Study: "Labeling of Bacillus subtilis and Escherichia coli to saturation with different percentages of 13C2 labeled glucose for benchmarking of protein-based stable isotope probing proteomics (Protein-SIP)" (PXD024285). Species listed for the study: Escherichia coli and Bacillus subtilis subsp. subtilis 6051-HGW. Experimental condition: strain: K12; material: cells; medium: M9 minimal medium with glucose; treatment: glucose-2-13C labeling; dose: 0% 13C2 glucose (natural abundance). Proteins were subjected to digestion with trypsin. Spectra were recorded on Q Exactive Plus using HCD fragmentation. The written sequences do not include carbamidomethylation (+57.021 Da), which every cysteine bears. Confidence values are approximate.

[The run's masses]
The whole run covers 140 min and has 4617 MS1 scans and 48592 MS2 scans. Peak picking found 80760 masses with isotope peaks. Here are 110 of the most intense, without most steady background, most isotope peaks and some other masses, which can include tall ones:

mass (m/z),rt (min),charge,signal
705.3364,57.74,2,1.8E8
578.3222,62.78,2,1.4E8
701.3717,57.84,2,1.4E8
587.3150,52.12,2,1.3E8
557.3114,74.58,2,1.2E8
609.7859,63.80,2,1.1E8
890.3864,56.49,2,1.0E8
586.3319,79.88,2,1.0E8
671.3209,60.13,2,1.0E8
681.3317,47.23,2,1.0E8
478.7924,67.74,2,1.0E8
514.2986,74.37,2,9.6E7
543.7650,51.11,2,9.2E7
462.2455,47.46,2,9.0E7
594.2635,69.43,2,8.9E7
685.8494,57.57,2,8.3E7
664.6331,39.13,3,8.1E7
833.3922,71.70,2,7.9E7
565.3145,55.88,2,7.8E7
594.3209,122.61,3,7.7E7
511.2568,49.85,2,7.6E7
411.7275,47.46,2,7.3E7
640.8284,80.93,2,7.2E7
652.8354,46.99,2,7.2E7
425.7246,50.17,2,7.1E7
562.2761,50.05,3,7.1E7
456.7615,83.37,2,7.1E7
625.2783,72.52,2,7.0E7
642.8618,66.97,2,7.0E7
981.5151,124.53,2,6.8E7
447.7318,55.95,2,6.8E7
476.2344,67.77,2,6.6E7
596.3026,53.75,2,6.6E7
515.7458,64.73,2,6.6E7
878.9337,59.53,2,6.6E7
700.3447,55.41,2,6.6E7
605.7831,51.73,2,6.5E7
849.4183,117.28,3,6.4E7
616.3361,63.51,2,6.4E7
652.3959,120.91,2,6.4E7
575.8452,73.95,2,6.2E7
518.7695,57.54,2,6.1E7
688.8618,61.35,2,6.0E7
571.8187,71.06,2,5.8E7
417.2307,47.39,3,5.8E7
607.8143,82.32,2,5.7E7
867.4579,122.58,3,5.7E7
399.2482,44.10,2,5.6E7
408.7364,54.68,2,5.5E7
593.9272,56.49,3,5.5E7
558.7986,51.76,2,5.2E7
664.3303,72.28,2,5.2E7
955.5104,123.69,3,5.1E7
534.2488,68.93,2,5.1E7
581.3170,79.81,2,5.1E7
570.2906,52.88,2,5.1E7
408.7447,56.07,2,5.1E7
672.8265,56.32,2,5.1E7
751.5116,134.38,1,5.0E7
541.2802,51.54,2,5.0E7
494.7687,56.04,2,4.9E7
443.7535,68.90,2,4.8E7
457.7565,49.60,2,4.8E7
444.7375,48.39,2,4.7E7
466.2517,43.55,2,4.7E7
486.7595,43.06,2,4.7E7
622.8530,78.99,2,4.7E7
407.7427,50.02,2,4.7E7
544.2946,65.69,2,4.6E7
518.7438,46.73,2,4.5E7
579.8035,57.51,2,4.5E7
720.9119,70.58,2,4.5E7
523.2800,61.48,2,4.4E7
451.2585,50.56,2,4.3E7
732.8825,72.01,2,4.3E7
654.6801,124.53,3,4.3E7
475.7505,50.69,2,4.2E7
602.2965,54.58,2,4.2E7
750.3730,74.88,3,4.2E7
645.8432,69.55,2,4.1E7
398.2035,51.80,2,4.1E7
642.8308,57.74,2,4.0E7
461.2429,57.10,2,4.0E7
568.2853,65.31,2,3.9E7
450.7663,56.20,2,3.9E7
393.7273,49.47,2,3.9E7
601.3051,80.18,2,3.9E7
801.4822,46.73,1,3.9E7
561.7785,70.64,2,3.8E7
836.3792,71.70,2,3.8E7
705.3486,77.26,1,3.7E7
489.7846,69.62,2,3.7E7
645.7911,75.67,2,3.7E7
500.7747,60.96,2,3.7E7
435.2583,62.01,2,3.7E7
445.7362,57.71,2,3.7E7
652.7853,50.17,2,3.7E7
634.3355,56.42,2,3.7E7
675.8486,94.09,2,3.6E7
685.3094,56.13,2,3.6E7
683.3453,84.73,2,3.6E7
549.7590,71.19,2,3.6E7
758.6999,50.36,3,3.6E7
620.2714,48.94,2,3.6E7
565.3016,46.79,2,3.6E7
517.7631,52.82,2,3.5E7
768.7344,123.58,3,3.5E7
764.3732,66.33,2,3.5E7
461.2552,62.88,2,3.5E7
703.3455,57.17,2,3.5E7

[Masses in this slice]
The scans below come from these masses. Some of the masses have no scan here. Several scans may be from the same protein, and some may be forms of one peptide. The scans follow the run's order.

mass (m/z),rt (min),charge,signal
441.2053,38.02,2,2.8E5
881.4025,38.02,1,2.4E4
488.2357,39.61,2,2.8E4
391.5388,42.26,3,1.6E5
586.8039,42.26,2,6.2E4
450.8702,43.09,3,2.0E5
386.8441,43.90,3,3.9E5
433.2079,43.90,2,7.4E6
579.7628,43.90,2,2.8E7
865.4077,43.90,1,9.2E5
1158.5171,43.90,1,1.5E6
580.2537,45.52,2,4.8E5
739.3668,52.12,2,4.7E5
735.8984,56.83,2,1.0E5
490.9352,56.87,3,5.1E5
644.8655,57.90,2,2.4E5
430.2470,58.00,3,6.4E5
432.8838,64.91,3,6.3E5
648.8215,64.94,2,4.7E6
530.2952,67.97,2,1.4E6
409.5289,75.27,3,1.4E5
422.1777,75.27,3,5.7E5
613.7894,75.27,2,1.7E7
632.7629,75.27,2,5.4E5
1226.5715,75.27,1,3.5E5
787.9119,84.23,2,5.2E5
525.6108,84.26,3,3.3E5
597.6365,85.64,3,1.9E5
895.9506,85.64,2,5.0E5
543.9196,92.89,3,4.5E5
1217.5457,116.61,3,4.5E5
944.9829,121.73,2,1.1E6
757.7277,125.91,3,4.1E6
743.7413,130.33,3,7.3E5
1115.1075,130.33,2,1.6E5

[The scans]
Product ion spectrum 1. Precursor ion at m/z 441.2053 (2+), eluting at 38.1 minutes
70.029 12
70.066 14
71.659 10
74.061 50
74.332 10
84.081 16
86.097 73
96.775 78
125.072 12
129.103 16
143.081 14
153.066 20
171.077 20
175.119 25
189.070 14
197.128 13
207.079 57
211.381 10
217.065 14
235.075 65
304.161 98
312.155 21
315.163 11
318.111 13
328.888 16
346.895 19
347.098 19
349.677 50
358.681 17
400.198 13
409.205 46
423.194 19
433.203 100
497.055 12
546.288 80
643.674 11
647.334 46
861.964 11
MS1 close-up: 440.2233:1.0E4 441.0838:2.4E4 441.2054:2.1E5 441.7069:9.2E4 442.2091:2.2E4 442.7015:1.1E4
Possible identities:
#1 M(+15.99)STIEER [confident, 99%]
Ions assigned:
70.029 12 ?
70.066 14 ?
71.659 10 ?
74.061 50 Imm-T
74.332 10 ?
84.081 16 ?
86.097 73 Imm-L/I
96.775 78 ?
125.072 12 ?
129.103 16 ?
143.081 14 ?
153.066 20 ?
171.077 20 b2-CH4SO+
175.119 25 y1+
189.070 14 ?
197.128 13 ?
207.079 57 a2+
211.381 10 ?
217.065 14 b2-H2O+
235.075 65 b2+
304.161 98 y2+
312.155 21 ?
315.163 11 y5-H2O++
318.111 13 b3-H2O+
328.888 16 ?
346.895 19 ?
347.098 19 ?
349.677 50 ?
358.681 17 y6-H2O++
400.198 13 ?
409.205 46 precursor-CH4SO++
423.194 19 ?
433.203 100 y3+
497.055 12 ?
546.288 80 y4+
643.674 11 ?
647.334 46 y5+
861.964 11 ?

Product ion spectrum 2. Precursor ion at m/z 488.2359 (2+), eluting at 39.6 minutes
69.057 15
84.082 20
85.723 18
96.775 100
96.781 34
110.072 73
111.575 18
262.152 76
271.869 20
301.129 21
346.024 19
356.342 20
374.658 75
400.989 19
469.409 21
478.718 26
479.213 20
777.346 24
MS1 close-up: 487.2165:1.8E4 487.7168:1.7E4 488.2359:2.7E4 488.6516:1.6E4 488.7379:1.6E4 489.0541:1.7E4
Possible identities:
#1 HYQGIDSR [fairly confident, 90%]
Ions assigned:
69.057 15 ?
84.082 20 ?
85.723 18 ?
96.775 100 ?
96.781 34 ?
110.072 73 Imm-H
111.575 18 ?
262.152 76 y2+
271.869 20 ?
301.129 21 b2+
346.024 19 ?
356.342 20 ?
374.658 75 ?
400.989 19 ?
469.409 21 ?
478.718 26 ?
479.213 20 ?
777.346 24 ?

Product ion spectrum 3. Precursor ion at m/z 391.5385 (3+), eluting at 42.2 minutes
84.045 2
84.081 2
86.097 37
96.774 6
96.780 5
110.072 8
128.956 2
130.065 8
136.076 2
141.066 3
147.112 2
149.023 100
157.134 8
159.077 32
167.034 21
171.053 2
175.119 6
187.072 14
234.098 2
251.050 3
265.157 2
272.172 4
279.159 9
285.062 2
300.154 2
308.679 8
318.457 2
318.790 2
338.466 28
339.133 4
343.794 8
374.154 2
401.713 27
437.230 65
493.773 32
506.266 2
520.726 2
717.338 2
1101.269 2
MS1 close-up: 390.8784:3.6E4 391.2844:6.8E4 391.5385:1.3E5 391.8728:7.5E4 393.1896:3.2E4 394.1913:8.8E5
Possible identities:
#1 DALAGESTRPR [confident, 99%]
Ions assigned:
84.045 2 Imm-E-H2O
84.081 2 ?
86.097 37 Imm-L/I
96.774 6 ?
96.780 5 ?
110.072 8 ?
128.956 2 ?
130.065 8 ?
136.076 2 ?
141.066 3 ?
147.112 2 ?
149.023 100 ?
157.134 8 ?
159.077 32 a2+
167.034 21 ?
171.053 2 ?
175.119 6 y1+
187.072 14 b2+
234.098 2 ?
251.050 3 ?
265.157 2 ?
272.172 4 y2+
279.159 9 ?
285.062 2 ?
300.154 2 b3+
308.679 8 y5++
318.457 2 ?
318.790 2 ?
338.466 28 ?
339.133 4 ?
343.794 8 ?
374.154 2 ?
401.713 27 y7++
437.230 65 y8++
493.773 32 y9++
506.266 2 ?
520.726 2 ?
717.338 2 ?
1101.269 2 ?

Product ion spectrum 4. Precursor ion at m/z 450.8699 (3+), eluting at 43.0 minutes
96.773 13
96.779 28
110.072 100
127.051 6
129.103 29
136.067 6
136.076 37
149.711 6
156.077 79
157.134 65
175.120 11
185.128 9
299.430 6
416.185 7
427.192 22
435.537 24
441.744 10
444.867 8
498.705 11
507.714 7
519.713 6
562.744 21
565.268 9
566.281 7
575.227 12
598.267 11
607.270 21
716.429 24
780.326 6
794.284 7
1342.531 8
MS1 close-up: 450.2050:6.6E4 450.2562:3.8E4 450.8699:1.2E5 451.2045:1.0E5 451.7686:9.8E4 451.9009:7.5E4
Possible identities:
#1 ALQSSINEDKAH, carrying a calcium ion in place of two protons (+37.947 Da) at an undetermined site [doubtful, 35%]
Ions assigned:
96.773 13 ?
96.779 28 ?
110.072 100 Imm-H
127.051 6 ?
129.103 29 ?
136.067 6 ?
136.076 37 ?
149.711 6 ?
156.077 79 y1+
157.134 65 a2+
175.120 11 ?
185.128 9 b2+
299.430 6 ?
416.185 7 ?
427.192 22 y11+++
435.537 24 ?
441.744 10 ?
444.867 8 precursor-H2O+++
498.705 11 ?
507.714 7 ?
519.713 6 y9++
562.744 21 b10++
565.268 9 ?
566.281 7 ?
575.227 12 y10-NH3++
598.267 11 b11++
607.270 21 ?
716.429 24 ?
780.326 6 ?
794.284 7 ?
1342.531 8 ?

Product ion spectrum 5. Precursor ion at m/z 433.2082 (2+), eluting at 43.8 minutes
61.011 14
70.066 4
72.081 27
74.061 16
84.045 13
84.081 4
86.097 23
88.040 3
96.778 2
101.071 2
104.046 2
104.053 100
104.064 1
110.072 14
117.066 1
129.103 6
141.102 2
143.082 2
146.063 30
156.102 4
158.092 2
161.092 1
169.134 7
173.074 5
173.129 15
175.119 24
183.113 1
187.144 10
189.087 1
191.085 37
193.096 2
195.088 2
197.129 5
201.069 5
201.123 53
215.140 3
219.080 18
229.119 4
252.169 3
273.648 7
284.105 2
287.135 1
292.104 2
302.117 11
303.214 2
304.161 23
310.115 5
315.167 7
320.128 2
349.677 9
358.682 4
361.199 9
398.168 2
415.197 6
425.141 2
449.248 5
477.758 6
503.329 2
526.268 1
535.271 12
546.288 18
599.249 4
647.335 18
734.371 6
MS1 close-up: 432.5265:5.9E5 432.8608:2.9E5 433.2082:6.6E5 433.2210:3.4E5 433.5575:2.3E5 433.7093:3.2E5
Compared with scan 1, the neutral mass is about 15.99 Da lighter. The peaks in common include scan 1's y1+, y2+, y4+ and y5+. Moved by the same mass: scan 1's b2+ to 219.080.
Possible identities:
#1 MSTIEER [confident, 98%]
Ions assigned:
61.011 14 ?
70.066 4 ?
72.081 27 ?
74.061 16 Imm-T
84.045 13 Imm-E-H2O
84.081 4 ?
86.097 23 Imm-L/I
88.040 3 ?
96.778 2 ?
101.071 2 ?
104.046 2 ?
104.053 100 Imm-M
104.064 1 ?
110.072 14 ?
117.066 1 ?
129.103 6 ?
141.102 2 ?
143.082 2 ?
146.063 30 ?
156.102 4 ?
158.092 2 y1-NH3+
161.092 1 internal ST-CO
169.134 7 ?
173.074 5 ?
173.129 15 ?
175.119 24 y1+
183.113 1 ?
187.144 10 internal TI-CO
189.087 1 internal ST
191.085 37 a2+
193.096 2 ?
195.088 2 ?
197.129 5 internal TI-H2O
201.069 5 b2-H2O+
201.123 53 ?
215.140 3 internal TI
219.080 18 b2+
229.119 4 ?
252.169 3 ?
273.648 7 y4++
284.105 2 ?
287.135 1 y2-NH3+
292.104 2 ?
302.117 11 b3-H2O+
303.214 2 ?
304.161 23 y2+
310.115 5 ?
315.167 7 y5-H2O++
320.128 2 b3+
349.677 9 ?
358.682 4 y6-H2O++
361.199 9 ?
398.168 2 ?
415.197 6 b4-H2O+
425.141 2 ?
449.248 5 ?
477.758 6 ?
503.329 2 ?
526.268 1 ?
535.271 12 ?
546.288 18 y4+
599.249 4 ?
647.335 18 y5+
734.371 6 y6+

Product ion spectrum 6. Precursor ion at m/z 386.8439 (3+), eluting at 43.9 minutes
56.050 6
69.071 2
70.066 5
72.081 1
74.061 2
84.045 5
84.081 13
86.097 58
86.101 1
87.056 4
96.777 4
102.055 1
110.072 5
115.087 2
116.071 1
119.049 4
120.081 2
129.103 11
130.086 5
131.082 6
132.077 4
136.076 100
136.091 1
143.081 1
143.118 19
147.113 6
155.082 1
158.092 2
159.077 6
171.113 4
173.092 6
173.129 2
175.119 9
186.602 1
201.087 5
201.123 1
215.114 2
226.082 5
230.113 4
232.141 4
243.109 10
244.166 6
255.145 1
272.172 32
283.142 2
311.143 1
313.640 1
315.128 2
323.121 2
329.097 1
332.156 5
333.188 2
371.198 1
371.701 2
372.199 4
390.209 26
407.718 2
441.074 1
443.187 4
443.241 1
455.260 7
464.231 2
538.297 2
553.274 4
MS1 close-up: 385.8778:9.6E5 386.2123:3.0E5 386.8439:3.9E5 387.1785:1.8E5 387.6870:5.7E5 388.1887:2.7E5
Possible identities:
#1 AENQYYGTGR [confident, 99%]
Ions assigned:
56.050 6 ?
69.071 2 ?
70.066 5 ?
72.081 1 ?
74.061 2 Imm-T
84.045 5 Imm-E-H2O
84.081 13 ?
86.097 58 ?
86.101 1 ?
87.056 4 Imm-N
96.777 4 ?
102.055 1 Imm-E
110.072 5 ?
115.087 2 ?
116.071 1 ?
119.049 4 ?
120.081 2 ?
129.103 11 ?
130.086 5 ?
131.082 6 ?
132.077 4 ?
136.076 100 Imm-Y
136.091 1 ?
143.081 1 ?
143.118 19 ?
147.113 6 ?
155.082 1 ?
158.092 2 y1-NH3+
159.077 6 ?
171.113 4 ?
173.092 6 a2+
173.129 2 ?
175.119 9 y1+
186.602 1 y4-H2O++
201.087 5 b2+
201.123 1 ?
215.114 2 y2-NH3+
226.082 5 ?
230.113 4 ?
232.141 4 y2+
243.109 10 ?
244.166 6 ?
255.145 1 ?
272.172 32 ?
283.142 2 ?
311.143 1 ?
313.640 1 ?
315.128 2 b3+
323.121 2 ?
329.097 1 ?
332.156 5 ?
333.188 2 y3+
371.198 1 ?
371.701 2 ?
372.199 4 y4-H2O+
390.209 26 y4+
407.718 2 ?
441.074 1 ?
443.187 4 b4+
443.241 1 ?
455.260 7 ?
464.231 2 ?
538.297 2 ?
553.274 4 y5+

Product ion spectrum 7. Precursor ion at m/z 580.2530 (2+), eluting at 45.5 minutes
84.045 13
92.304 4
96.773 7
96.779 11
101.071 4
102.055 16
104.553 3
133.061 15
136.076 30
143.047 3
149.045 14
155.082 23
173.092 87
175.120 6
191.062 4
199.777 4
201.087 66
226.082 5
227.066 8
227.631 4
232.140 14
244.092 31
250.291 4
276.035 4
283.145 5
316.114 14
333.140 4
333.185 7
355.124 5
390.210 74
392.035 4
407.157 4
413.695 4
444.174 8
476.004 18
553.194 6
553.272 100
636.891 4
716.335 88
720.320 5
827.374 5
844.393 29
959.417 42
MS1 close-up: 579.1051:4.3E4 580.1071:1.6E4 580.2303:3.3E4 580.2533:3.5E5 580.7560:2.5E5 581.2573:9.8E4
Relative to scan 6, this peptide measures about 0.98 Da heavier. The peaks in common include that scan's b2+, y1+, y2+, y3+, y4+ and y5+. Shifted by that mass: scan 6's b3+ to 316.114, b4+ to 444.174.
Possible identities:
#1 AEN(+0.98)QYYGTGR [confident, 99%]
Ions assigned:
84.045 13 Imm-E-H2O
92.304 4 ?
96.773 7 ?
96.779 11 ?
101.071 4 Imm-Q
102.055 16 Imm-E
104.553 3 ?
133.061 15 ?
136.076 30 Imm-Y
143.047 3 ?
149.045 14 ?
155.082 23 ?
173.092 87 a2+
175.120 6 y1+
191.062 4 ?
199.777 4 ?
201.087 66 b2+
226.082 5 ?
227.066 8 ?
227.631 4 ?
232.140 14 y2+
244.092 31 internal N(+0.98)Q
250.291 4 ?
276.035 4 ?
283.145 5 ?
316.114 14 b3+
333.140 4 ?
333.185 7 y3+
355.124 5 ?
390.210 74 y4+
392.035 4 ?
407.157 4 internal N(+0.98)QY
413.695 4 y7-H2O++
444.174 8 b4+
476.004 18 ?
553.194 6 ?
553.272 100 y5+
636.891 4 ?
716.335 88 y6+
720.320 5 ?
827.374 5 y7-NH3+
844.393 29 y7+
959.417 42 y8+

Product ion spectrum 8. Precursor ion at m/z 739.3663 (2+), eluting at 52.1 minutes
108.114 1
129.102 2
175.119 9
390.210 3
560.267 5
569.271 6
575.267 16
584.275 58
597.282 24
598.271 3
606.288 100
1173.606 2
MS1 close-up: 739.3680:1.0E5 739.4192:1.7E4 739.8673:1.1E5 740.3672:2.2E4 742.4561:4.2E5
Possible identities: no peptide assigned

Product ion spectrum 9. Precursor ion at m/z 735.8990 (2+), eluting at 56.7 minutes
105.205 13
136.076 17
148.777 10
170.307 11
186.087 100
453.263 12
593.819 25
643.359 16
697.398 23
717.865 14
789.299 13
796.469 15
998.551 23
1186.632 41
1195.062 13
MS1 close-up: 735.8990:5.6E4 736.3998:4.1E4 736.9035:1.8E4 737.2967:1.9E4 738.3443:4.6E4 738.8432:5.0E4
Possible identities:
#1 ANVSTTTVSHVINK [fairly confident, 90%]
Ions assigned:
105.205 13 ?
136.076 17 ?
148.777 10 ?
170.307 11 ?
186.087 100 b2+
453.263 12 ?
593.819 25 y11++
643.359 16 y12++
697.398 23 y6+
717.865 14 ?
789.299 13 ?
796.469 15 y7+
998.551 23 y9+
1186.632 41 y11+
1195.062 13 ?

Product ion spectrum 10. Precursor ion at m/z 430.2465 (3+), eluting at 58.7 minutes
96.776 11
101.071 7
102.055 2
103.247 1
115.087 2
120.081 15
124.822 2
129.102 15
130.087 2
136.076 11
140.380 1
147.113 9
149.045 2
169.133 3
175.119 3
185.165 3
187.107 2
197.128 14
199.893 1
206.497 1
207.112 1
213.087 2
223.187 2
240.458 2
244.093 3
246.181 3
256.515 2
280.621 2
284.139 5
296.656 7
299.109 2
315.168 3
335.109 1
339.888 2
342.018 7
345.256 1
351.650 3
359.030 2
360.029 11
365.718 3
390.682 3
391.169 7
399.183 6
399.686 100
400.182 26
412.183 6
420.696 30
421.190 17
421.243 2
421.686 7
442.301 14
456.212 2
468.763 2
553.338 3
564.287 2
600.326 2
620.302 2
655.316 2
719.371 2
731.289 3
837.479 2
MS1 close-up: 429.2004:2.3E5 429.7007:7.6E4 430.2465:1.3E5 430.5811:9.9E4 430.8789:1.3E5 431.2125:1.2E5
Possible identities:
#1 TKDQFVQPVVK [fairly confident, 90%]
Ions assigned:
96.776 11 ?
101.071 7 Imm-Q
102.055 2 ?
103.247 1 ?
115.087 2 ?
120.081 15 Imm-F
124.822 2 ?
129.102 15 y1-H2O+
130.087 2 y1-NH3+
136.076 11 ?
140.380 1 ?
147.113 9 y1+
149.045 2 ?
169.133 3 ?
175.119 3 ?
185.165 3 ?
187.107 2 ?
197.128 14 ?
199.893 1 ?
206.497 1 ?
207.112 1 ?
213.087 2 ?
223.187 2 ?
240.458 2 ?
244.093 3 ?
246.181 3 y2+
256.515 2 ?
280.621 2 ?
284.139 5 ?
296.656 7 ?
299.109 2 ?
315.168 3 ?
335.109 1 ?
339.888 2 ?
342.018 7 ?
345.256 1 ?
351.650 3 ?
359.030 2 ?
360.029 11 ?
365.718 3 ?
390.682 3 ?
391.169 7 ?
399.183 6 ?
399.686 100 ?
400.182 26 ?
412.183 6 ?
420.696 30 ?
421.190 17 ?
421.243 2 ?
421.686 7 ?
442.301 14 y4+
456.212 2 b4-NH3+
468.763 2 ?
553.338 3 y5-NH3+
564.287 2 ?
600.326 2 ?
620.302 2 b5+
655.316 2 ?
719.371 2 b6+
731.289 3 ?
837.479 2 ?

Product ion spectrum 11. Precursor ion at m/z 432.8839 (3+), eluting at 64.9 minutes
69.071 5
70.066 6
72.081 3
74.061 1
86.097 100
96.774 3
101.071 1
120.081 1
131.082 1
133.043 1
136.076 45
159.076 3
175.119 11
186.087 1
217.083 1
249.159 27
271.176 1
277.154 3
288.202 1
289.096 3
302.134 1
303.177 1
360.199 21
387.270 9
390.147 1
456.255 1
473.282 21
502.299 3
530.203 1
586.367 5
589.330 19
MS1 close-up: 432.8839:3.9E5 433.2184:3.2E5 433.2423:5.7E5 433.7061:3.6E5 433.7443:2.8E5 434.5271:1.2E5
Possible identities:
#1 GTCQTYILGQR [confident, 99%]
Ions assigned:
69.071 5 ?
70.066 6 ?
72.081 3 ?
74.061 1 Imm-T
86.097 100 Imm-L/I
96.774 3 ?
101.071 1 Imm-Q
120.081 1 ?
131.082 1 a2+
133.043 1 Imm-C(cam)
136.076 45 Imm-Y
159.076 3 b2+
175.119 11 y1+
186.087 1 internal GQ
217.083 1 ?
249.159 27 internal YI-CO
271.176 1 ?
277.154 3 internal YI
288.202 1 ?
289.096 3 internal CQ
302.134 1 ?
303.177 1 y2+
360.199 21 y3+
387.270 9 ?
390.147 1 internal TCQ
456.255 1 y4-NH3+
473.282 21 y4+
502.299 3 ?
530.203 1 b5-H2O+
586.367 5 y5+
589.330 19 ?

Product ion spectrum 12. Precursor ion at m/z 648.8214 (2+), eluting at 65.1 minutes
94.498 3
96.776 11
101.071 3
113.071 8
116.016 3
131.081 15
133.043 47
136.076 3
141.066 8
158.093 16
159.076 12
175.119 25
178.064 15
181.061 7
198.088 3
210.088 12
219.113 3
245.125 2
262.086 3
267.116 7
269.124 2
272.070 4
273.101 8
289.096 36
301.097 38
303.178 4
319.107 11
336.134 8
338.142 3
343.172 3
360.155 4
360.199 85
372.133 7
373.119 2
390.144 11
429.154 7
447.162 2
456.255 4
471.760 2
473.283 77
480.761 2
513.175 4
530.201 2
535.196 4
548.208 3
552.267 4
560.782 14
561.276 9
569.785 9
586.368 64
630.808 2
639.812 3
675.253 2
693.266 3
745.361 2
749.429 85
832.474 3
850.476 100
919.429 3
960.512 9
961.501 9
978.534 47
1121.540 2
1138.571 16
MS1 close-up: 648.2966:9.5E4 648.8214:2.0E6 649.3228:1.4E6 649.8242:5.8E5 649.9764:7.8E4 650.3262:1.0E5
The same neutral mass as scan 11, at another charge and at about the same time. The peaks in common include that scan's b2+, y1+, y2+, y3+, y4+ and y5+.
Possible identities:
#1 GTCQTYILGQR [confident, 99%]
Ions assigned:
94.498 3 ?
96.776 11 ?
101.071 3 Imm-Q
113.071 8 ?
116.016 3 ?
131.081 15 a2+
133.043 47 Imm-C(cam)
136.076 3 Imm-Y
141.066 8 b2-H2O+
158.093 16 y1-NH3+
159.076 12 b2+
175.119 25 y1+
178.064 15 ?
181.061 7 ?
198.088 3 ?
210.088 12 ?
219.113 3 ?
245.125 2 ?
262.086 3 internal TC
267.116 7 ?
269.124 2 ?
272.070 4 ?
273.101 8 ?
289.096 36 internal CQ
301.097 38 b3-H2O+
303.178 4 y2+
319.107 11 b3+
336.134 8 ?
338.142 3 ?
343.172 3 y3-NH3+
360.155 4 ?
360.199 85 y3+
372.133 7 internal TCQ-H2O
373.119 2 ?
390.144 11 internal TCQ
429.154 7 b4-H2O+
447.162 2 b4+
456.255 4 y4-NH3+
471.760 2 ?
473.283 77 y4+
480.761 2 y8-H2O++
513.175 4 ?
530.201 2 b5-H2O+
535.196 4 ?
548.208 3 b5+
552.267 4 ?
560.782 14 y9-H2O++
561.276 9 y9-NH3++
569.785 9 y9++
586.368 64 y5+
630.808 2 ?
639.812 3 precursor-H2O++
675.253 2 ?
693.266 3 b6-H2O+
745.361 2 ?
749.429 85 y6+
832.474 3 y7-H2O+
850.476 100 y7+
919.429 3 b8-H2O+
960.512 9 ?
961.501 9 y8-NH3+
978.534 47 y8+
1121.540 2 y9-NH3+
1138.571 16 y9+

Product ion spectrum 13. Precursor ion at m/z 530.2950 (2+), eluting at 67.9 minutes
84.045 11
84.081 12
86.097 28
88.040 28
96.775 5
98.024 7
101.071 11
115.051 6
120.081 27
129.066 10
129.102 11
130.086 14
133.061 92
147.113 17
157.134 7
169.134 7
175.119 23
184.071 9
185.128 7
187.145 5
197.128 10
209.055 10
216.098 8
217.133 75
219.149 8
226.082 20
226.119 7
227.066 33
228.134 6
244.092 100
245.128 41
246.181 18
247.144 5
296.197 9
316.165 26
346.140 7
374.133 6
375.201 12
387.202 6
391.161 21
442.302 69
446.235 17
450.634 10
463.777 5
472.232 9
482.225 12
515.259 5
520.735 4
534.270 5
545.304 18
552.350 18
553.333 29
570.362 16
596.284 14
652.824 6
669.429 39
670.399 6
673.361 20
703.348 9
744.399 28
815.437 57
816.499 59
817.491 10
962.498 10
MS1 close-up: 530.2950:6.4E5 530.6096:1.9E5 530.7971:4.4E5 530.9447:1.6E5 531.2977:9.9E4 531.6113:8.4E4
Compared with scan 10, this peptide measures about 229.14 Da lighter. The peaks in common include that scan's y1+, y2+ and y4+. Shifted by that mass: scan 10's b5+ to 391.161 (b3+ here).
Possible identities:
#1 DQFVQPVVK [confident, 99%]
Ions assigned:
84.045 11 Imm-Q-NH3
84.081 12 Imm-K-NH3
86.097 28 ?
88.040 28 a1+
96.775 5 ?
98.024 7 ?
101.071 11 Imm-Q
115.051 6 ?
120.081 27 Imm-F
129.066 10 ?
129.102 11 y1-H2O+
130.086 14 y1-NH3+
133.061 92 ?
147.113 17 y1+
157.134 7 ?
169.134 7 internal PV-CO
175.119 23 ?
184.071 9 ?
185.128 7 ?
187.145 5 ?
197.128 10 internal PV
209.055 10 ?
216.098 8 a2+
217.133 75 ?
219.149 8 internal FV-CO
226.082 20 b2-H2O+
226.119 7 internal QP
227.066 33 b2-NH3+
228.134 6 internal VQ
244.092 100 b2+
245.128 41 ?
246.181 18 y2+
247.144 5 internal FV
296.197 9 internal PVV
316.165 26 ?
346.140 7 ?
374.133 6 b3-NH3+
375.201 12 internal QFV
387.202 6 ?
391.161 21 b3+
442.302 69 y4+
446.235 17 ?
450.634 10 ?
463.777 5 ?
472.232 9 ?
482.225 12 ?
515.259 5 ?
520.735 4 ?
534.270 5 ?
545.304 18 ?
552.350 18 ?
553.333 29 y5-NH3+
570.362 16 y5+
596.284 14 ?
652.824 6 ?
669.429 39 y6+
670.399 6 ?
673.361 20 ?
703.348 9 ?
744.399 28 ?
815.437 57 ?
816.499 59 y7+
817.491 10 ?
962.498 10 ?

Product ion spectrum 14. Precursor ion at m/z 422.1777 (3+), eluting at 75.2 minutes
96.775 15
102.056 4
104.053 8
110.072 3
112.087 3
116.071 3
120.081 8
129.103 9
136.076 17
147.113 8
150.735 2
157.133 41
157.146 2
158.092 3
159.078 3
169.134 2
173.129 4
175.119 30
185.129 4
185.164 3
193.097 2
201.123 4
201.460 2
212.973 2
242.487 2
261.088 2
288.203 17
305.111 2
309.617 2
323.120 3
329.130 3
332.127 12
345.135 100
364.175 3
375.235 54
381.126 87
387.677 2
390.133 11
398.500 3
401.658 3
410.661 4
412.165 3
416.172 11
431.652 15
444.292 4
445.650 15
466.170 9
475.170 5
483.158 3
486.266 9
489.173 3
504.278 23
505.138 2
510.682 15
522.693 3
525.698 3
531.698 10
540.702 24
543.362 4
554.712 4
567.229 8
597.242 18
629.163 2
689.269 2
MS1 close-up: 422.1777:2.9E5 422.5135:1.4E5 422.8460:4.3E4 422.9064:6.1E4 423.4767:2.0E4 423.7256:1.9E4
Possible identities:
#1 ALMEYDESLR plus a calcium ion in place of two protons (+37.947 Da), site not determined [fairly confident, 90%]
Ions assigned:
96.775 15 ?
102.056 4 Imm-E
104.053 8 Imm-M
110.072 3 ?
112.087 3 Imm-R-NH3
116.071 3 ?
120.081 8 ?
129.103 9 ?
136.076 17 Imm-Y
147.113 8 ?
150.735 2 ?
157.133 41 a2+
157.146 2 ?
158.092 3 y1-NH3+
159.078 3 ?
169.134 2 ?
173.129 4 internal SL-CO
175.119 30 y1+
185.129 4 b2+
185.164 3 ?
193.097 2 ?
201.123 4 internal SL
201.460 2 ?
212.973 2 ?
242.487 2 ?
261.088 2 internal ME
288.203 17 y2+
305.111 2 ?
309.617 2 ?
323.120 3 ?
329.130 3 y5++
332.127 12 ?
345.135 100 ?
364.175 3 ?
375.235 54 y3+
381.126 87 ?
387.677 2 ?
390.133 11 ?
398.500 3 y9+++
401.658 3 y6-H2O++
410.661 4 y6++
412.165 3 ?
416.172 11 precursor-H2O+++
431.652 15 ?
444.292 4 ?
445.650 15 ?
466.170 9 ?
475.170 5 ?
483.158 3 ?
486.266 9 y4-H2O+
489.173 3 ?
504.278 23 y4+
505.138 2 ?
510.682 15 ?
522.693 3 ?
525.698 3 ?
531.698 10 y8-H2O++
540.702 24 y8++
543.362 4 ?
554.712 4 ?
567.229 8 ?
597.242 18 y9++
629.163 2 ?
689.269 2 ?

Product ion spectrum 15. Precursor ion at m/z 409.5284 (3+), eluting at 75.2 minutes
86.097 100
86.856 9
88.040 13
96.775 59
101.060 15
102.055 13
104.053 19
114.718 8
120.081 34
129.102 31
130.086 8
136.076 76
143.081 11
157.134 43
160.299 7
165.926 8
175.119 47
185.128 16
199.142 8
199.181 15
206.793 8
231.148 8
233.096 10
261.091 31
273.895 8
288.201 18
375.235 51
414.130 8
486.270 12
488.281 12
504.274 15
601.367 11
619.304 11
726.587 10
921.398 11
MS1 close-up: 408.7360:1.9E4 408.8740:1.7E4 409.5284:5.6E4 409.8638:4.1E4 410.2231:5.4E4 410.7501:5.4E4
Relative to scan 14, the neutral mass is about 37.95 Da lighter. Shared peaks include scan 14's b2+, y1+, y2+, y3+ and y4+.
Possible identities:
#1 ALMEYDESLR [confident, 99%]
Ions assigned:
86.097 100 Imm-L/I
86.856 9 ?
88.040 13 Imm-D
96.775 59 ?
101.060 15 ?
102.055 13 Imm-E
104.053 19 Imm-M
114.718 8 ?
120.081 34 ?
129.102 31 ?
130.086 8 ?
136.076 76 Imm-Y
143.081 11 ?
157.134 43 a2+
160.299 7 ?
165.926 8 ?
175.119 47 y1+
185.128 16 b2+
199.142 8 ?
199.181 15 ?
206.793 8 ?
231.148 8 ?
233.096 10 internal ME-CO
261.091 31 internal ME
273.895 8 ?
288.201 18 y2+
375.235 51 y3+
414.130 8 ?
486.270 12 y4-H2O+
488.281 12 ?
504.274 15 y4+
601.367 11 ?
619.304 11 y5+
726.587 10 ?
921.398 11 ?

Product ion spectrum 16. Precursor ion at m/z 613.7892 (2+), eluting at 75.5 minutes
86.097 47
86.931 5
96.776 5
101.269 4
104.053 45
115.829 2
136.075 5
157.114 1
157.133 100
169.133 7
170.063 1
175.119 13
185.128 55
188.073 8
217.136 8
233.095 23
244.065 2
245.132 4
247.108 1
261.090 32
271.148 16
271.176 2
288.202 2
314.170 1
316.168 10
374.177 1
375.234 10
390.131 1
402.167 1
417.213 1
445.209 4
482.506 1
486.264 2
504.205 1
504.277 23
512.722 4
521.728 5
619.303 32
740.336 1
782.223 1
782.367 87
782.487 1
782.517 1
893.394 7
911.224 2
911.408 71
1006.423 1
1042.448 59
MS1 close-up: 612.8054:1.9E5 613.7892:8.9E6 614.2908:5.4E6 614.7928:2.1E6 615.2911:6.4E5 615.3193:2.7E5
The same neutral mass as scan 15, in a different charge state and at about the same time. Recurring here: scan 15's b2+, y1+, y2+, y3+, y4+ and y5+.
Possible identities:
#1 ALMEYDESLR [confident, 99%]
Ions assigned:
86.097 47 Imm-L/I
86.931 5 ?
96.776 5 ?
101.269 4 ?
104.053 45 Imm-M
115.829 2 ?
136.075 5 Imm-Y
157.114 1 ?
157.133 100 a2+
169.133 7 ?
170.063 1 ?
175.119 13 y1+
185.128 55 b2+
188.073 8 ?
217.136 8 internal LM-CO
233.095 23 internal ME-CO
244.065 2 ?
245.132 4 internal LM
247.108 1 ?
261.090 32 internal ME
271.148 16 ?
271.176 2 y2-NH3+
288.202 2 y2+
314.170 1 ?
316.168 10 b3+
374.177 1 ?
375.234 10 y3+
390.131 1 ?
402.167 1 ?
417.213 1 a4+
445.209 4 b4+
482.506 1 ?
486.264 2 y4-H2O+
504.205 1 ?
504.277 23 y4+
512.722 4 y8-H2O++
521.728 5 y8++
619.303 32 y5+
740.336 1 ?
782.223 1 ?
782.367 87 y6+
782.487 1 ?
782.517 1 ?
893.394 7 y7-H2O+
911.224 2 ?
911.408 71 y7+
1006.423 1 ?
1042.448 59 y8+

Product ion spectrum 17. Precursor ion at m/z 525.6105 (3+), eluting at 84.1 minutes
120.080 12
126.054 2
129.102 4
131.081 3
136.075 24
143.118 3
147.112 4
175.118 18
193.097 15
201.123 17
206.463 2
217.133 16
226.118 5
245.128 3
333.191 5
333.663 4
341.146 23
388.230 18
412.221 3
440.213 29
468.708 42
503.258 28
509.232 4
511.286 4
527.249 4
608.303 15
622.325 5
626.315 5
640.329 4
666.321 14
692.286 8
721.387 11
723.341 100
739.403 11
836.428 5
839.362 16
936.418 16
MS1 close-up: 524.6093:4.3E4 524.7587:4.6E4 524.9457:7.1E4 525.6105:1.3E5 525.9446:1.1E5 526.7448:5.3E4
Possible identities:
#1 VPQDVSLIGYDNVR [confident, 98%]
Ions assigned:
120.080 12 ?
126.054 2 ?
129.102 4 ?
131.081 3 ?
136.075 24 Imm-Y
143.118 3 ?
147.112 4 ?
175.118 18 y1+
193.097 15 ?
201.123 17 internal SL
206.463 2 ?
217.133 16 ?
226.118 5 internal PQ
245.128 3 ?
333.191 5 ?
333.663 4 y5++
341.146 23 internal PQD
388.230 18 y3+
412.221 3 a4+
440.213 29 b4+
468.708 42 ?
503.258 28 y4+
509.232 4 ?
511.286 4 ?
527.249 4 internal PQDVS
608.303 15 b6-H2O+
622.325 5 ?
626.315 5 b6+
640.329 4 internal PQDVSL
666.321 14 y5+
692.286 8 ?
721.387 11 b7-H2O+
723.341 100 y6+
739.403 11 b7+
836.428 5 y7+
839.362 16 ?
936.418 16 ?

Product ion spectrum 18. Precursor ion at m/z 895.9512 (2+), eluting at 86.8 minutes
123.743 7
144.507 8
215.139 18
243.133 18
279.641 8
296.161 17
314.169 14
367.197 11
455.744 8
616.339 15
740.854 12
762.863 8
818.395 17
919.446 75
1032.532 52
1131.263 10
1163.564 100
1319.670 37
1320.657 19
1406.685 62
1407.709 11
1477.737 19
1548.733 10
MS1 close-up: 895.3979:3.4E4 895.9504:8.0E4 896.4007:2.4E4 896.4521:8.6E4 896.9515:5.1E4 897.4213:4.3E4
Possible identities:
#1 ELAASGVMLTSDENVVR [confident, 99%]
Ions assigned:
123.743 7 ?
144.507 8 ?
215.139 18 a2+
243.133 18 b2+
279.641 8 ?
296.161 17 b3-H2O+
314.169 14 b3+
367.197 11 b4-H2O+
455.744 8 ?
616.339 15 y5+
740.854 12 ?
762.863 8 ?
818.395 17 y7+
919.446 75 y8+
1032.532 52 y9+
1131.263 10 ?
1163.564 100 y10+
1319.670 37 y12+
1320.657 19 ?
1406.685 62 y13+
1407.709 11 ?
1477.737 19 y14+
1548.733 10 ?

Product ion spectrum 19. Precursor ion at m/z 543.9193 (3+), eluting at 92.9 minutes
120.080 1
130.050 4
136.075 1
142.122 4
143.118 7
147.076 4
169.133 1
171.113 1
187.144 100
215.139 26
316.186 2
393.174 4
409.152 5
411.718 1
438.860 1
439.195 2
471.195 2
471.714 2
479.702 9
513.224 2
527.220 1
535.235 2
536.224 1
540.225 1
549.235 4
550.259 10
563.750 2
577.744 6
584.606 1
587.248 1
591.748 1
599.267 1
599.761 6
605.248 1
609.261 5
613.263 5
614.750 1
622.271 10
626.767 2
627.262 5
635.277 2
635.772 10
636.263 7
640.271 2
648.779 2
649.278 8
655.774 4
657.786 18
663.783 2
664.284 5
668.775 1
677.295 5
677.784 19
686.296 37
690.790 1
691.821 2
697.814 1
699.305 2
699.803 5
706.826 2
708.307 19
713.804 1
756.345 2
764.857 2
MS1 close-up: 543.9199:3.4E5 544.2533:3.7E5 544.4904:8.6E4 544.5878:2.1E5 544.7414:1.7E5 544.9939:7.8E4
Possible identities: no reliable match

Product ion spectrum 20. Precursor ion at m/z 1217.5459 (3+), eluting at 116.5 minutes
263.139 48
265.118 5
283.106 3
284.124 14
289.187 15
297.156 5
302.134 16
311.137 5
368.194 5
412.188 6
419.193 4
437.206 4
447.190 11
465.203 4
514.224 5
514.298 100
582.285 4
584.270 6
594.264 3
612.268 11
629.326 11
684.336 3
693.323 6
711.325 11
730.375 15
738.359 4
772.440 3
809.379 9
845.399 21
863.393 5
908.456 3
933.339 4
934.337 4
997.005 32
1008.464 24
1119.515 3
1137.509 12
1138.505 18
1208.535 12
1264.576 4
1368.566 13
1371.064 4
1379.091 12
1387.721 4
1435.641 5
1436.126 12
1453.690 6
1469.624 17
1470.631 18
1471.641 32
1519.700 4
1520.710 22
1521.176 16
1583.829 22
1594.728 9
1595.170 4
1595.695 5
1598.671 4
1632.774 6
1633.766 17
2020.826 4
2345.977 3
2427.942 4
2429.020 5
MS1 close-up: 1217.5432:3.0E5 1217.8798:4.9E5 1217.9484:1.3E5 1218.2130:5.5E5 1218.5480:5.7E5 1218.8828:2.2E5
Possible identities:
#1 AETYFVALDDTGHVINSGYQTCAEYDTDPQAAK [confident, 99%]
Ions assigned:
263.139 48 ?
265.118 5 internal TY
283.106 3 ?
284.124 14 b3-H2O+
289.187 15 y3+
297.156 5 internal PQA
302.134 16 b3+
311.137 5 internal YF
368.194 5 internal PQAA
412.188 6 internal TYF
419.193 4 ?
437.206 4 a4+
447.190 11 b4-H2O+
465.203 4 b4+
514.224 5 ?
514.298 100 y5+
582.285 4 ?
584.270 6 a5+
594.264 3 b5-H2O+
612.268 11 b5+
629.326 11 y6+
684.336 3 ?
693.323 6 b6-H2O+
711.325 11 b6+
730.375 15 y7+
738.359 4 ?
772.440 3 ?
809.379 9 ?
845.399 21 y8+
863.393 5 ?
908.456 3 ?
933.339 4 ?
934.337 4 ?
997.005 32 ?
1008.464 24 y9+
1119.515 3 y10-H2O+
1137.509 12 y10+
1138.505 18 ?
1208.535 12 y11+
1264.576 4 ?
1368.566 13 y12+
1371.064 4 ?
1379.091 12 ?
1387.721 4 ?
1435.641 5 ?
1436.126 12 ?
1453.690 6 ?
1469.624 17 y13+
1470.631 18 y27++
1471.641 32 ?
1519.700 4 b14+
1520.710 22 ?
1521.176 16 ?
1583.829 22 ?
1594.728 9 ?
1595.170 4 ?
1595.695 5 ?
1598.671 4 ?
1632.774 6 b15+
1633.766 17 ?
2020.826 4 ?
2345.977 3 ?
2427.942 4 ?
2429.020 5 ?

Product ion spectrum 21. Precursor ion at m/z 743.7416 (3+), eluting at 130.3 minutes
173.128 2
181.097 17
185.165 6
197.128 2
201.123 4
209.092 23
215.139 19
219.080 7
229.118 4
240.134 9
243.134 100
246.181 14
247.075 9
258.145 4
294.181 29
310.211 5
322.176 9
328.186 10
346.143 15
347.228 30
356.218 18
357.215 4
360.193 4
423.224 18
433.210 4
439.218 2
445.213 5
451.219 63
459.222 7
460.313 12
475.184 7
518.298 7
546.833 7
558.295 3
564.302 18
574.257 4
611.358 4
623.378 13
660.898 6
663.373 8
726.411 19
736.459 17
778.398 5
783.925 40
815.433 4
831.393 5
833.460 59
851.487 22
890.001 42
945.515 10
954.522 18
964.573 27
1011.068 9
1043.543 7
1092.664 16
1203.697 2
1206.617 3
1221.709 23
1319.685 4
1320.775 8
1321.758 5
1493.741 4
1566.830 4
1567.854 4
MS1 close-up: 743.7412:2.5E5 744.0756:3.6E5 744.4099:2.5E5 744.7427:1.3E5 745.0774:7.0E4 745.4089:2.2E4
Possible identities:
#1 (-17.03)-QPLELVDMVEKLDLYITVK [confident, 99%]
Ions assigned:
173.128 2 internal TV-CO
181.097 17 a2+
185.165 6 ?
197.128 2 internal IT-H2O
201.123 4 internal TV
209.092 23 b2+
215.139 19 internal IT
219.080 7 internal DM-CO
229.118 4 internal VE
240.134 9 internal EK-H2O
243.134 100 internal LE
246.181 14 y2+
247.075 9 internal DM
258.145 4 internal EK
294.181 29 a3+
310.211 5 ?
322.176 9 b3+
328.186 10 internal LVD
346.143 15 internal VDM
347.228 30 y3+
356.218 18 internal LEL
357.215 4 internal VEK
360.193 4 ?
423.224 18 a4+
433.210 4 b4-H2O+
439.218 2 ?
445.213 5 internal VDMV
451.219 63 b4+
459.222 7 ?
460.313 12 y4+
475.184 7 internal DMVE
518.298 7 ?
546.833 7 y9++
558.295 3 ?
564.302 18 b5+
574.257 4 ?
611.358 4 y10++
623.378 13 y5+
660.898 6 y11++
663.373 8 b6+
726.411 19 y12++
736.459 17 y6+
778.398 5 b7+
783.925 40 y13++
815.433 4 ?
831.393 5 ?
833.460 59 y14++
851.487 22 y7+
890.001 42 y15++
945.515 10 y16-H2O++
954.522 18 y16++
964.573 27 y8+
1011.068 9 y17++
1043.543 7 ?
1092.664 16 y9+
1203.697 2 y10-H2O+
1206.617 3 ?
1221.709 23 y10+
1319.685 4 ?
1320.775 8 y11+
1321.758 5 ?
1493.741 4 b13+
1566.830 4 y13+
1567.854 4 ?

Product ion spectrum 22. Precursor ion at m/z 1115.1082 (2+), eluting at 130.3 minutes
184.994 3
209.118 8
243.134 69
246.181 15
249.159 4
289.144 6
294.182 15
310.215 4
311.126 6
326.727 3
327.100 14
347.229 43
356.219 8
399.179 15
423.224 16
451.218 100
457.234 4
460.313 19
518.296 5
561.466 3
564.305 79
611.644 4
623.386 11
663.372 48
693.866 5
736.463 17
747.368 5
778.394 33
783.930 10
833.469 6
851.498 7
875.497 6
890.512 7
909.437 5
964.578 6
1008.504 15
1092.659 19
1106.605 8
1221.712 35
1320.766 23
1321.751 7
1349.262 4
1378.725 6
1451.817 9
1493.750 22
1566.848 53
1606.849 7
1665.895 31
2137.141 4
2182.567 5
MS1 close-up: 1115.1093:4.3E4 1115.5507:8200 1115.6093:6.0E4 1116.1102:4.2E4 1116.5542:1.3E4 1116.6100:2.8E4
Same neutral mass as scan 21, in a different charge state and at about the same time. The peaks in common include that scan's y7+, y8+, y9+, y10+, y11+, y13+, y13++ and y14++.
Possible identities:
#1 (-17.03)-QPLELVDMVEKLDLYITVK [confident, 99%]
Ions assigned:
184.994 3 ?
209.118 8 ?
243.134 69 internal LE
246.181 15 y2+
249.159 4 ?
289.144 6 ?
294.182 15 a3+
310.215 4 ?
311.126 6 ?
326.727 3 ?
327.100 14 ?
347.229 43 y3+
356.219 8 internal LEL
399.179 15 ?
423.224 16 a4+
451.218 100 b4+
457.234 4 ?
460.313 19 y4+
518.296 5 ?
561.466 3 ?
564.305 79 b5+
611.644 4 ?
623.386 11 y5+
663.372 48 b6+
693.866 5 ?
736.463 17 y6+
747.368 5 b13++
778.394 33 b7+
783.930 10 y13++
833.469 6 y14++
851.498 7 y7+
875.497 6 ?
890.512 7 ?
909.437 5 b8+
964.578 6 y8+
1008.504 15 b9+
1092.659 19 y9+
1106.605 8 precursor-NH3++
1221.712 35 y10+
1320.766 23 y11+
1321.751 7 ?
1349.262 4 ?
1378.725 6 b12+
1451.817 9 y12+
1493.750 22 b13+
1566.848 53 y13+
1606.849 7 b14+
1665.895 31 y14+
2137.141 4 ?
2182.567 5 ?

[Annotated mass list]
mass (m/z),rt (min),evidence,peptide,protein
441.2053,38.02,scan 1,M(+15.99)STIEER,acpP
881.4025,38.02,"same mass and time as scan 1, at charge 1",M(+15.99)STIEER,acpP
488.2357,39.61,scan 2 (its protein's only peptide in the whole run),HYQGIDSR,pqqU (rests on one peptide)
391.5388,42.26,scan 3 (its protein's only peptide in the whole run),DALAGESTRPR,zntB (rests on one peptide)
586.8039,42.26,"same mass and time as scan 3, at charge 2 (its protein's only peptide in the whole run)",DALAGESTRPR,zntB (rests on one peptide)
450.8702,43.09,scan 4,"ALQSSINEDKAH, carrying a calcium ion in place of two protons (+37.947 Da) at an undetermined site (only a guess)","yejL, if the peptide is right"
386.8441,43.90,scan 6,AENQYYGTGR,rpsI
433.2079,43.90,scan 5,MSTIEER,acpP
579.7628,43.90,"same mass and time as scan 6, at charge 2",AENQYYGTGR,rpsI
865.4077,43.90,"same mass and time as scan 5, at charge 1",MSTIEER,acpP
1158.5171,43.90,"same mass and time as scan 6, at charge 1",AENQYYGTGR,rpsI
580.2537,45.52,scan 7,AEN(+0.98)QYYGTGR,rpsI
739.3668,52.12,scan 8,unknown,-
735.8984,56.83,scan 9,ANVSTTTVSHVINK,purR
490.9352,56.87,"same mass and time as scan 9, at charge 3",ANVSTTTVSHVINK,purR
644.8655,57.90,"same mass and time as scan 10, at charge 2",TKDQFVQPVVK,osmE
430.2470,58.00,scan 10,TKDQFVQPVVK,osmE
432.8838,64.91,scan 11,GTCQTYILGQR,osmE
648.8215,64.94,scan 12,GTCQTYILGQR,osmE
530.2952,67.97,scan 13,DQFVQPVVK,osmE
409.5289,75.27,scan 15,ALMEYDESLR,rpsI
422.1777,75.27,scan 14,"ALMEYDESLR and a calcium ion in place of two protons (+37.947 Da), position not fixed by the fragments",rpsI
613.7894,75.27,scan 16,ALMEYDESLR,rpsI
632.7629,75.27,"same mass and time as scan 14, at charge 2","ALMEYDESLR plus a calcium ion in place of two protons (+37.947 Da), site not determined",rpsI
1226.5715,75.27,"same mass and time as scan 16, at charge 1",ALMEYDESLR,rpsI
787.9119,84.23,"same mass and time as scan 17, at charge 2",VPQDVSLIGYDNVR,purR
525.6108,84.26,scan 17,VPQDVSLIGYDNVR,purR
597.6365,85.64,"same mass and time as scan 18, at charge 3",ELAASGVMLTSDENVVR,hflK
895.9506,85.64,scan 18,ELAASGVMLTSDENVVR,hflK
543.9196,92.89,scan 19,unknown,-
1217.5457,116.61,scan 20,AETYFVALDDTGHVINSGYQTCAEYDTDPQAAK,osmE
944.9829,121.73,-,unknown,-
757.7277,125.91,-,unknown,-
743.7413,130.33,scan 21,(-17.03)-QPLELVDMVEKLDLYITVK,rpsI
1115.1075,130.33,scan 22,(-17.03)-QPLELVDMVEKLDLYITVK,rpsI

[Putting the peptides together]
- Scans 6, 7, 14, 15, 16, 21 and 22: 3 peptides of Small ribosomal subunit protein uS9 (rpsI, P0A7X5). These scans cover residues 2-11, 50-68 and 86-95 of its 130 residues.
- Scans 9 and 17: 2 peptides of HTH-type transcriptional repressor PurR (purR, P0ACP8). These scans cover residues 11-24 and 265-278 of its 341 residues.
- Scans 10, 11, 12, 13 and 20: 4 peptides of Osmotically-inducible putative lipoprotein OsmE (osmE, P0ADB2). These scans cover residues 27-37, 66-76 and 80-112 of its 112 residues.